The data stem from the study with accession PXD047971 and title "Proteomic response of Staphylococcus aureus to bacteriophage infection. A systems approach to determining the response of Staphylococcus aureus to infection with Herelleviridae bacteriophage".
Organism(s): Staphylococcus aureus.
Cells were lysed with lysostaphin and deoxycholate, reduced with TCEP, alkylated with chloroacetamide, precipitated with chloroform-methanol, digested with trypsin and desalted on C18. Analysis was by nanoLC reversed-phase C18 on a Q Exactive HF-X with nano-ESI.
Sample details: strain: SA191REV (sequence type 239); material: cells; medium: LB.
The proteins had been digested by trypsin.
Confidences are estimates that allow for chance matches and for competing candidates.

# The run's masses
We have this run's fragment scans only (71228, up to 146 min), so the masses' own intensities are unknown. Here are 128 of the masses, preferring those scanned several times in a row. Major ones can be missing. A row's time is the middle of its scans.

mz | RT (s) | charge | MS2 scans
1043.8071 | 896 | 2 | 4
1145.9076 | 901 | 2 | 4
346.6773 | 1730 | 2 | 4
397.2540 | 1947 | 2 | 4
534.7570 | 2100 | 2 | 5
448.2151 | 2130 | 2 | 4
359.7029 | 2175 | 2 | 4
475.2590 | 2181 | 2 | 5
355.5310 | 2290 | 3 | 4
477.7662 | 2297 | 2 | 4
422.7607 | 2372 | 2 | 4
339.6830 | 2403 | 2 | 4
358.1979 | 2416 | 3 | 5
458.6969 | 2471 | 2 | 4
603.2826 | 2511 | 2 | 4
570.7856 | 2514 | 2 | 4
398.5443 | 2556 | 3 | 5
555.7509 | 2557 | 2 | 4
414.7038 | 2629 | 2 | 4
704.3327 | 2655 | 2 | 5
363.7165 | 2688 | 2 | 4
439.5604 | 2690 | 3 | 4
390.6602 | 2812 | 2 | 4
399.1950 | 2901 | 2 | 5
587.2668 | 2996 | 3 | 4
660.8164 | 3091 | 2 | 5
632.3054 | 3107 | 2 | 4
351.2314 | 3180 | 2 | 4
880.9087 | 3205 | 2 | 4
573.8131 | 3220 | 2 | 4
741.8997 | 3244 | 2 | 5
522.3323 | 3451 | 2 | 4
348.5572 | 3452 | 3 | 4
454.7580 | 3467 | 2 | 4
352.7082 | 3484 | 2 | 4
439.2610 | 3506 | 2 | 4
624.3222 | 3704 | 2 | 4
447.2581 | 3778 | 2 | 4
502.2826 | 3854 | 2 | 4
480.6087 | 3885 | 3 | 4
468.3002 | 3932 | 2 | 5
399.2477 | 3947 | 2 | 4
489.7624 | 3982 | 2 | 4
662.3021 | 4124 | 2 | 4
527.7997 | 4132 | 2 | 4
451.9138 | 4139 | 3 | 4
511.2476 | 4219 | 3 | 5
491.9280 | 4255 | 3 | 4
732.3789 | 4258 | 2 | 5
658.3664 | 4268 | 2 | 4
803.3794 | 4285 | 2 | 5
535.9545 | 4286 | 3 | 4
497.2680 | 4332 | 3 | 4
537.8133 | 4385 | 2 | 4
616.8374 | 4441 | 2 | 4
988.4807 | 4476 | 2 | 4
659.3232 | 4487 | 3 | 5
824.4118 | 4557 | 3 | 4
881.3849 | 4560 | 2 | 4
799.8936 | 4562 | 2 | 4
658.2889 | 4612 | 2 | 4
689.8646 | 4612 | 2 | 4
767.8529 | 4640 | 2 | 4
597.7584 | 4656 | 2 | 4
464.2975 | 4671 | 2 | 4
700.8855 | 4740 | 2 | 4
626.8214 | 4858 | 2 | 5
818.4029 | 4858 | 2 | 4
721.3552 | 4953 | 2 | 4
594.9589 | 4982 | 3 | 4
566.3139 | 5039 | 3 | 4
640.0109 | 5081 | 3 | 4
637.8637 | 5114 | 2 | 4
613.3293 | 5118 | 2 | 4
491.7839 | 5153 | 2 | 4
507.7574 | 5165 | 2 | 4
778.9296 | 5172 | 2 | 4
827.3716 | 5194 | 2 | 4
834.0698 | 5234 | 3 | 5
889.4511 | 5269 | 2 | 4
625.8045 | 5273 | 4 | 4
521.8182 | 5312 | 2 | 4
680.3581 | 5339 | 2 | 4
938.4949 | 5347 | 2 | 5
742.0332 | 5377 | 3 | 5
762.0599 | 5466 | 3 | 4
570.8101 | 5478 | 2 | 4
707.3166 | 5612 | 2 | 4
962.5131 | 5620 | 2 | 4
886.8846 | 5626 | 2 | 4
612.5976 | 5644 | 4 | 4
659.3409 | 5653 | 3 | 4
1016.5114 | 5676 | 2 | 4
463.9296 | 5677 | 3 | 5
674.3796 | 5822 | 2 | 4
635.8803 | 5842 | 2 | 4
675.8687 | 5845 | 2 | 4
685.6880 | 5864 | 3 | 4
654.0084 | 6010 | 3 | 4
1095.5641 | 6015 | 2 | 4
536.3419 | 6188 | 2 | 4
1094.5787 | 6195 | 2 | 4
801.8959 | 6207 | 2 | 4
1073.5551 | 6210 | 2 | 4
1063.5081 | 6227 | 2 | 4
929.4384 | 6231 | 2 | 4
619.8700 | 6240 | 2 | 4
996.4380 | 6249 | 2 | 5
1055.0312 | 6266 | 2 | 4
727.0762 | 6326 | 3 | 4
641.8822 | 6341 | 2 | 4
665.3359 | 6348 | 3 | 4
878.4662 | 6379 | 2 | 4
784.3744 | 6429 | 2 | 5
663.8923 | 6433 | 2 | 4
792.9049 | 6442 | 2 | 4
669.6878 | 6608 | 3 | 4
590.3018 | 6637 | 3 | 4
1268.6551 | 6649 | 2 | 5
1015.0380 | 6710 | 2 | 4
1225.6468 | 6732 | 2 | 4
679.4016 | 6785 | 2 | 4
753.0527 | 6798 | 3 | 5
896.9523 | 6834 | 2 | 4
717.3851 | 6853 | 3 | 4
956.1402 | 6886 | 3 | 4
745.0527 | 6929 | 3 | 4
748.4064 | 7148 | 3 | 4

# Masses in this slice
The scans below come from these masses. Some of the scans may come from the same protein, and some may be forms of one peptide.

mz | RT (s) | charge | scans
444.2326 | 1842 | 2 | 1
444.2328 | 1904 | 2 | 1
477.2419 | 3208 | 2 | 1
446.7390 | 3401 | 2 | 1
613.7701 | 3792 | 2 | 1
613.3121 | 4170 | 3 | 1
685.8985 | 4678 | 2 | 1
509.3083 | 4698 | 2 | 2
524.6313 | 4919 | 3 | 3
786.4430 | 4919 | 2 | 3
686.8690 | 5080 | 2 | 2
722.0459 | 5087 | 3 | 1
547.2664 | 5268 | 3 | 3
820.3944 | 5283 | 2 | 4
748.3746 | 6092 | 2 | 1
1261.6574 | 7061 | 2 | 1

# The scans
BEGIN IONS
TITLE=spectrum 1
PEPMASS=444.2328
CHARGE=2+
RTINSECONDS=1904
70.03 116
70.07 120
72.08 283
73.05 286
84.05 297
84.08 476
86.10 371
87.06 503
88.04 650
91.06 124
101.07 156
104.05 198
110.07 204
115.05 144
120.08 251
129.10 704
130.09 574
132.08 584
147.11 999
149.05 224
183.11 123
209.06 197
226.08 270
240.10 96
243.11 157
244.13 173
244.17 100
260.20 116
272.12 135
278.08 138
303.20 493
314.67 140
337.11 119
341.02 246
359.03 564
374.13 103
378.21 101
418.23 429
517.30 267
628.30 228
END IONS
Assignments:
84.05 imm(E-H2O)
84.08 imm(K-NH3)
86.10 imm(L/I)
87.06 imm(N)
101.07 a1
129.10 y1-H2O
130.09 y1-NH3
147.11 y1
226.08 b2-NH3
243.11 b2
314.67 y6-NH3 2+
517.30 y5
Proposed peptide: QNQIEGAK
How sure: 90%
Close rivals: none found

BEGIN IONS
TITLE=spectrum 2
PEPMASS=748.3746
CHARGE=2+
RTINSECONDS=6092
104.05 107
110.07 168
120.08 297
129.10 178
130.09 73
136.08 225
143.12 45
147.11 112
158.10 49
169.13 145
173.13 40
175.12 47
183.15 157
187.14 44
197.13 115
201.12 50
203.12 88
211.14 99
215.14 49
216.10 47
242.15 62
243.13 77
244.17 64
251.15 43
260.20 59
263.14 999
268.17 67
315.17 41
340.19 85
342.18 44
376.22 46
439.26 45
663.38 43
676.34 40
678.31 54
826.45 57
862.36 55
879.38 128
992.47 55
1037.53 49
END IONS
Assignments:
120.08 imm(F)
263.14 y2
315.17 b3
376.22 y3
678.31 b6
862.36 b8-NH3
879.38 b8
992.47 b9
Proposed peptide: KADDTFSNIQLPF
How sure: 99%
Close rivals: none found

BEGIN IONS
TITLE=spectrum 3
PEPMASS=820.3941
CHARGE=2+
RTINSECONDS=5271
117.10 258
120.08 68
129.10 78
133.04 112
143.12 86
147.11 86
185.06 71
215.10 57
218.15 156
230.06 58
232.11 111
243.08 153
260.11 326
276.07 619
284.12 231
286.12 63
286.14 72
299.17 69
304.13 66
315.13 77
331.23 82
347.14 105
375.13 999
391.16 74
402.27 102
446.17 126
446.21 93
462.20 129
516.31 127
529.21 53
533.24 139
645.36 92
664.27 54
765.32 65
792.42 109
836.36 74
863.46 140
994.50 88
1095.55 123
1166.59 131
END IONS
Assignments:
120.08 imm(F)
129.10 y1-H2O
133.04 imm(C(cam))
147.11 y1
215.10 internal DV
218.15 y2
232.11 a2
260.11 b2
276.07 internal C[Carbamidomethyl]D
286.12 internal ATM-H2O
286.14 internal DVA
299.17 internal NAI
304.13 internal ATM
315.13 internal ENA
331.23 y3
347.14 a3
375.13 b3
391.16 internal FEN
402.27 y4
446.17 internal C[Carbamidomethyl]DVA
462.20 internal AFEN
516.31 y5
645.36 y6
792.42 y7
863.46 y8
994.50 y9
1095.55 y10
1166.59 y11
Proposed peptide: VC[Carbamidomethyl]DVATMAFENAIAK
How sure: 99%
Close rivals: none found

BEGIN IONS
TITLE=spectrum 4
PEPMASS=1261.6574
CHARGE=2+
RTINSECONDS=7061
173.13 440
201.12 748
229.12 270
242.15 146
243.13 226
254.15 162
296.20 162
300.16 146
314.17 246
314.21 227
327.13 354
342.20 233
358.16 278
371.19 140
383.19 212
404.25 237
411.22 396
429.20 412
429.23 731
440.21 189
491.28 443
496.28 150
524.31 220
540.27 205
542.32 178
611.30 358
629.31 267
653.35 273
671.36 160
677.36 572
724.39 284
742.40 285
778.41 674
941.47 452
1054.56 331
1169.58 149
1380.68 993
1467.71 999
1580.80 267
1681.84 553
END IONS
Assignments:
173.13 a2
201.12 b2
229.12 internal LD
243.13 internal IE
296.20 b3-H2O
300.16 internal EAV
314.17 internal IEA
314.21 b3
327.13 internal PND
342.20 internal LLD
358.16 internal DIE
404.25 y4
411.22 b4-H2O
429.20 internal DIEA
429.23 b4
440.21 internal PNDL
491.28 y5
524.31 b5-H2O
542.32 b5
653.35 b6-H2O
671.36 b6
677.36 y6
724.39 b7-H2O
742.40 b7
778.41 y7
941.47 y8
1054.56 y9
1169.58 y10
1380.68 y12
1467.71 y13
1580.80 y14
1681.84 y15
Proposed peptide: SLLDIEAVTLSPNDLYTWSSGIK
How sure: 99%
Close rivals: none found

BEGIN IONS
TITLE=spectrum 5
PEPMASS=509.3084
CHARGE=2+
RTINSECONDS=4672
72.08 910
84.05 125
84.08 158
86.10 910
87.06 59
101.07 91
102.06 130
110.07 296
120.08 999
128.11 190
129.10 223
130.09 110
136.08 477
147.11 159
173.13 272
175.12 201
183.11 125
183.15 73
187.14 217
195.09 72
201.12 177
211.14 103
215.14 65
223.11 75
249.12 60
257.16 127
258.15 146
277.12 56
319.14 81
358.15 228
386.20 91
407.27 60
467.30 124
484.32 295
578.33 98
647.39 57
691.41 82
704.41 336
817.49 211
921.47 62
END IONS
Assignments:
72.08 imm(V)
86.10 imm(L/I)
136.08 imm(Y)
173.13 a2
175.12 y1
183.11 b2-H2O
183.15 internal PL-CO
187.14 internal TL-CO
201.12 b2
211.14 internal PL
215.14 internal TL
257.16 y2-NH3
467.30 y4-NH3
484.32 y4
647.39 y5
704.41 y6
817.49 y7
Proposed peptide: VTLGYPLVR
How sure: 99%
Close rivals: none found

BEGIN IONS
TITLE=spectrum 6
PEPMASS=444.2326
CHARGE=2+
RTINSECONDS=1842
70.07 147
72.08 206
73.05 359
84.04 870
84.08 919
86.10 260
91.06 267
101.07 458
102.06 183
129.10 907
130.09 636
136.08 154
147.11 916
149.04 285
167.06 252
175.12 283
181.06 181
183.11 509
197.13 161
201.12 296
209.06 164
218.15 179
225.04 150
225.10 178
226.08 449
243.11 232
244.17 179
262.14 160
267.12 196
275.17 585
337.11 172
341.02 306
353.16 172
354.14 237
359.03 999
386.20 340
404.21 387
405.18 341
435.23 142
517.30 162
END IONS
The same precursor as scan 1. Shared peaks include scan 1's b2, y1 and y5.
Assignments:
84.04 imm(E-H2O)
84.08 imm(K-NH3)
86.10 imm(L/I)
101.07 a1
102.06 imm(E)
129.10 y1-H2O
130.09 y1-NH3
147.11 y1
201.12 y2-NH3
218.15 y2
225.10 b2-H2O
226.08 b2-NH3
243.11 b2
275.17 y3
353.16 b3-H2O
354.14 b3-NH3
386.20 y4-H2O
404.21 y4
435.23 p-H2O 2+
517.30 y5
Proposed peptide: QNQIEGAK
How sure: 99%
Close rivals: none found

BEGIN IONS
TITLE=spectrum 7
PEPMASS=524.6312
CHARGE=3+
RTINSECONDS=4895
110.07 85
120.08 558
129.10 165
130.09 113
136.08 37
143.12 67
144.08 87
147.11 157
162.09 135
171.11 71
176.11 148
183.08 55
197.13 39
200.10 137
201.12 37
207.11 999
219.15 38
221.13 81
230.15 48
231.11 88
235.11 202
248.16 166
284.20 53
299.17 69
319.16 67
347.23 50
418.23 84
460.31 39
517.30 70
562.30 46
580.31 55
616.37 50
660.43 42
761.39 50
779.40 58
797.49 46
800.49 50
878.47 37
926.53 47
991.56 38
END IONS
Assignments:
110.07 imm(H)
120.08 imm(F)
129.10 y1-H2O
130.09 y1-NH3
143.12 internal VA-CO
147.11 y1
171.11 internal VA
200.10 internal AQ
201.12 internal TV
207.11 a2
230.15 y2-H2O
235.11 b2
248.16 y2
299.17 internal VAQ
347.23 y3
460.31 y4
660.43 y6
797.49 y7
926.53 y8
Proposed peptide: SFVAQIEHTVIVTK
How sure: 99%
Close rivals: none found
Probable co-eluting peptide: FTALVVVGDK (2+), giving y3 319.16, y4 418.23, y5 517.30, y6 616.37, y8 800.49

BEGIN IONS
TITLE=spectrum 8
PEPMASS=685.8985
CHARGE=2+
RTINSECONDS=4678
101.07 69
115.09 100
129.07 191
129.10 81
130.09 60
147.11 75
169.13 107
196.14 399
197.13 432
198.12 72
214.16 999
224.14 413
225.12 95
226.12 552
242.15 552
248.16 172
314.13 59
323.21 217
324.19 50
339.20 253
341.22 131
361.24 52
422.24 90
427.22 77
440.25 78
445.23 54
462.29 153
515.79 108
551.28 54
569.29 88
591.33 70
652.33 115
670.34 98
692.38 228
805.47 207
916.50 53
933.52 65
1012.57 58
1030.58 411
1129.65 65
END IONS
Assignments:
101.07 a1
129.10 y1-H2O
130.09 y1-NH3
147.11 y1
169.13 internal VP-CO
197.13 internal VP
198.12 internal PQ-CO
214.16 a2
224.14 b2-H2O
225.12 b2-NH3
226.12 internal PQ
242.15 b2
248.16 y2
323.21 b3-H2O
324.19 b3-NH3
339.20 internal PQI
341.22 b3
361.24 y3
440.25 internal PQIT
445.23 internal ITET
462.29 y4
515.79 y9 2+
569.29 internal PQITE
591.33 y5
670.34 internal PQITET
692.38 y6
805.47 y7
916.50 y8-NH3
933.52 y8
1012.57 y9-H2O
1030.58 y9
1129.65 y10
Proposed peptide: QIVPQITETLTK
How sure: 75%
Close rivals: anything else [25%]

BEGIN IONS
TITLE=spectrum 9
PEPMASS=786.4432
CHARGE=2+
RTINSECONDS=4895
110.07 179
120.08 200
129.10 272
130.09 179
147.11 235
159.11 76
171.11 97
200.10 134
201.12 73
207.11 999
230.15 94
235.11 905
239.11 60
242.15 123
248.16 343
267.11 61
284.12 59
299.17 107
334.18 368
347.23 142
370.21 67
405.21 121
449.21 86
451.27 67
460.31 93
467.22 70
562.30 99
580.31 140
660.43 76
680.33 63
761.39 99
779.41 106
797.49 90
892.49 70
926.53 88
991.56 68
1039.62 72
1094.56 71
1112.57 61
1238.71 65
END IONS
The same neutral mass as scan 7, at another charge and at about the same time. Shared peaks include that scan's b2, y1, y2, y3, y4, y6, y7 and y8.
Assignments:
110.07 imm(H)
120.08 imm(F)
129.10 y1-H2O
130.09 y1-NH3
147.11 y1
171.11 internal VA
200.10 internal AQ
201.12 internal TV
207.11 a2
230.15 y2-H2O
235.11 b2
239.11 internal HT
242.15 internal QI
248.16 y2
267.11 internal EH
299.17 internal VAQ
334.18 b3
347.23 y3
405.21 b4
451.27 internal HTVI
460.31 y4
467.22 internal EHTV
660.43 y6
797.49 y7
926.53 y8
1039.62 y9
1094.56 b10-H2O
1112.57 b10
1238.71 y11
Proposed peptide: SFVAQIEHTVIVTK
How sure: 99%
Close rivals: none found

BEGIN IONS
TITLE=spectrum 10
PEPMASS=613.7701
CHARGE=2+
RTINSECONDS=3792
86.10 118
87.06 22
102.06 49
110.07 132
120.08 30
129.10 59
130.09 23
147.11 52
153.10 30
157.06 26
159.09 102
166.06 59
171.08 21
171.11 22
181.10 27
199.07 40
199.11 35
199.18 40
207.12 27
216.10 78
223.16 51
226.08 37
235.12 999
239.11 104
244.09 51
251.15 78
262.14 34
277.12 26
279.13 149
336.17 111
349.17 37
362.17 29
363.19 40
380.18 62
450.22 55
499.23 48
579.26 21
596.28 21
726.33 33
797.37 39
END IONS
Assignments:
87.06 a1
102.06 imm(E)
120.08 imm(F)
129.10 y1-H2O
130.09 y1-NH3
147.11 y1
159.09 imm(W)
216.10 a2
226.08 b2-H2O
244.09 b2
262.14 y2
349.17 y3
450.22 y4
579.26 y5
726.33 y6
797.37 y7
Proposed peptide: NEWAFETSDK
How sure: 99%
Close rivals: none found

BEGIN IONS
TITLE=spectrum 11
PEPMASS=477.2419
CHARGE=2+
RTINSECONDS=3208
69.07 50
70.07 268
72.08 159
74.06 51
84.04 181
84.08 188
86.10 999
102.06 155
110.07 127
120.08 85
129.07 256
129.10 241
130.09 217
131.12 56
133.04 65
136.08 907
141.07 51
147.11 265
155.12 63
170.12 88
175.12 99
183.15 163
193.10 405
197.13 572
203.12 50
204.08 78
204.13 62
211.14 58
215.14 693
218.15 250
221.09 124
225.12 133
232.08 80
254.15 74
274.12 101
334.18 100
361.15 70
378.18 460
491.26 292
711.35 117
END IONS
Assignments:
84.04 imm(E-H2O)
84.08 imm(K-NH3)
86.10 imm(L/I)
102.06 a1
129.10 y1-H2O
130.09 y1-NH3
133.04 imm(C(cam))
136.08 imm(Y)
147.11 y1
193.10 internal GY-CO
204.08 internal C[Carbamidomethyl]A-CO
215.14 a2
218.15 y2
221.09 internal GY
225.12 b2-H2O
232.08 internal C[Carbamidomethyl]A
274.12 internal IC[Carbamidomethyl]
334.18 internal IGY
361.15 y3-NH3
378.18 y3
491.26 y4
711.35 y6
Proposed peptide: EIGYIC[Carbamidomethyl]AK
How sure: 99%
Close rivals: none found

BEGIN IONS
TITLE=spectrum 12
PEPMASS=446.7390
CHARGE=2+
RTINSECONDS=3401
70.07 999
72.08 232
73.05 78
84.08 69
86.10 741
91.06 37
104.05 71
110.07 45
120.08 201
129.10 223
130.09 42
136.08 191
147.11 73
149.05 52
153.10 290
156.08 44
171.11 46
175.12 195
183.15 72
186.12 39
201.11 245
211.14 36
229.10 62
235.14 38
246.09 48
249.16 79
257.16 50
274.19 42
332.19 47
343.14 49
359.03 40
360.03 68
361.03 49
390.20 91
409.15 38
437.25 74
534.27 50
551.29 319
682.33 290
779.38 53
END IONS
Assignments:
70.07 imm(P)
72.08 imm(V)
86.10 imm(L/I)
104.05 imm(M)
136.08 imm(Y)
175.12 y1
183.15 a2
201.11 internal PM-CO
211.14 b2
229.10 internal PM
246.09 internal MN
257.16 y2-NH3
274.19 y2
343.14 internal PMN
390.20 y6 2+
409.15 internal MNY
437.25 y3
534.27 y4-NH3
551.29 y4
682.33 y5
779.38 y6
Proposed peptide: LPMNYVR
How sure: 99%
Close rivals: none found

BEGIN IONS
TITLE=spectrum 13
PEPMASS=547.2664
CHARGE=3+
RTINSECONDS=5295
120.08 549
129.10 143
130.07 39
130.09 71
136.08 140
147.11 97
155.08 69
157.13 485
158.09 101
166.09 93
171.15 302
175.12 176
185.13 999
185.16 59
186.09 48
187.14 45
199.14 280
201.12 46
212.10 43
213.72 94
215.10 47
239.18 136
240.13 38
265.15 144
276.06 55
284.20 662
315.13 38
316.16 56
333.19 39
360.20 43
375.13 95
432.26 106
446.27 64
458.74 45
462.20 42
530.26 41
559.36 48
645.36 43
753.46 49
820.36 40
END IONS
Same neutral mass as scan 3, at another charge and at about the same time. Recurring here: that scan's b3, y1 and y6.
Assignments:
120.08 imm(F)
129.10 y1-H2O
130.09 y1-NH3
147.11 y1
201.12 y2-NH3
375.13 b3
645.36 y6
Proposed peptide: VC[Carbamidomethyl]DVATMAFENAIAK
How sure: 60%
Close rivals: anything else [40%]

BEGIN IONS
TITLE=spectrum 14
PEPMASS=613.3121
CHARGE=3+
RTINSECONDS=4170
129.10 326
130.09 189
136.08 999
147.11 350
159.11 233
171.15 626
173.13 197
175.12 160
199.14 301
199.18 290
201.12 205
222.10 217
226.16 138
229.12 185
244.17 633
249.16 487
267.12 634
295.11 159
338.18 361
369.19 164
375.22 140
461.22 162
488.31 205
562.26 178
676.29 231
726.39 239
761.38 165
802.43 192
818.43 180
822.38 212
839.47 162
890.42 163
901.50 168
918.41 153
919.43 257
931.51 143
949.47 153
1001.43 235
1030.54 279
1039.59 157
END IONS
Assignments:
129.10 y1-H2O
130.09 y1-NH3
136.08 imm(Y)
147.11 y1
173.13 a2
201.12 b2
226.16 y2-H2O
244.17 y2
338.18 b3
Proposed peptide: SLHEAPAHVLNYFDPK
How sure: 45%
Close rivals: anything else [55%]

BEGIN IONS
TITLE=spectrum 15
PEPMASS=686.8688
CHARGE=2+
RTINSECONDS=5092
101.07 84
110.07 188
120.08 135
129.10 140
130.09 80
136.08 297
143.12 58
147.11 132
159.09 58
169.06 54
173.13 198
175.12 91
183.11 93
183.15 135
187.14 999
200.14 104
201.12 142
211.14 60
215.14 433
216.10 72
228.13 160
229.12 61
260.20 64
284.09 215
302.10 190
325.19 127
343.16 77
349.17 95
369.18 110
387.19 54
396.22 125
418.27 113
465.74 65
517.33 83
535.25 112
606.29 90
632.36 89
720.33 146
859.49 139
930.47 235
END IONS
Assignments:
129.10 y1-H2O
130.09 y1-NH3
147.11 y1
169.06 b2-H2O
260.20 y2
284.09 b3-H2O
302.10 b3
418.27 y4
517.33 y5
632.36 y6
859.49 y8
Proposed peptide: EGDLVNIDVSALK
How sure: 99%
Close rivals: none found

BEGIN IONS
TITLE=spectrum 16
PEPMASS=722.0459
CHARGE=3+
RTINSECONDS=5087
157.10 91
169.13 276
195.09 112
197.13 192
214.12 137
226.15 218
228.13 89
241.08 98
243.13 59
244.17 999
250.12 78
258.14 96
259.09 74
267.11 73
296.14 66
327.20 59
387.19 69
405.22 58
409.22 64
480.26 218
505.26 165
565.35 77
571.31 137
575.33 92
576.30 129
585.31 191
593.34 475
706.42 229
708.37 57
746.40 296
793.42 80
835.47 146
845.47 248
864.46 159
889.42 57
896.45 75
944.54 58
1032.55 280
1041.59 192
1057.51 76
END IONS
Assignments:
157.10 b2
214.12 b3
226.15 y2-H2O
244.17 y2
258.14 internal GLS
327.20 b4
405.22 internal PAHV
576.30 b12-H2O 2+
585.31 b12 2+
793.42 b8
864.46 b9
896.45 y7
1032.55 b11
Proposed peptide: GVGLSLHEAPAHVLNYFDPK
How sure: 90%
Close rivals: none found

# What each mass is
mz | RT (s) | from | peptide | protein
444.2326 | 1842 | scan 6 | QNQIEGAK | pyrE
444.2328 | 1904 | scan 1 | QNQIEGAK | pyrE
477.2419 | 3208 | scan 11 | EIGYIC[Carbamidomethyl]AK | map
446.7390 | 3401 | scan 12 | LPMNYVR | pyrE
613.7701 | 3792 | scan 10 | NEWAFETSDK | map
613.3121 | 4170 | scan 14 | SLHEAPAHVLNYFDPK (only a guess) | map, if the peptide is right
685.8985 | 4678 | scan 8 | QIVPQITETLTK (uncertain) | -
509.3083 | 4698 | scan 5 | VTLGYPLVR | pyrE
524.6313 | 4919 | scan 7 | SFVAQIEHTVIVTK | map
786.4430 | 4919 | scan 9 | SFVAQIEHTVIVTK | map
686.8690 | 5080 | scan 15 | EGDLVNIDVSALK | map
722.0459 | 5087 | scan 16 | GVGLSLHEAPAHVLNYFDPK | map
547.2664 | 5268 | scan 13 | VC[Carbamidomethyl]DVATMAFENAIAK (uncertain) | map, if the peptide is right
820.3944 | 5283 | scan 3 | VC[Carbamidomethyl]DVATMAFENAIAK | map
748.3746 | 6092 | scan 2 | KADDTFSNIQLPF | pyrE
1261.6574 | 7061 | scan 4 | SLLDIEAVTLSPNDLYTWSSGIK | pyrE

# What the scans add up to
- Scans 1, 2, 4, 5, 6 and 12: 5 peptides of Orotate phosphoribosyltransferase (pyrE, P65916). These scans cover residues 8-30, 39-47, 88-94, 103-110 and 156-168 of its 203 residues.
- Scans 3, 7, 9, 10, 11, 15 and 16: 6 peptides of Methionine aminopeptidase (map, P0A078). These scans cover residues 14-21, 86-98, 122-136, 169-188 and 217-240 of its 252 residues. Scans 13 and 14 may belong here too.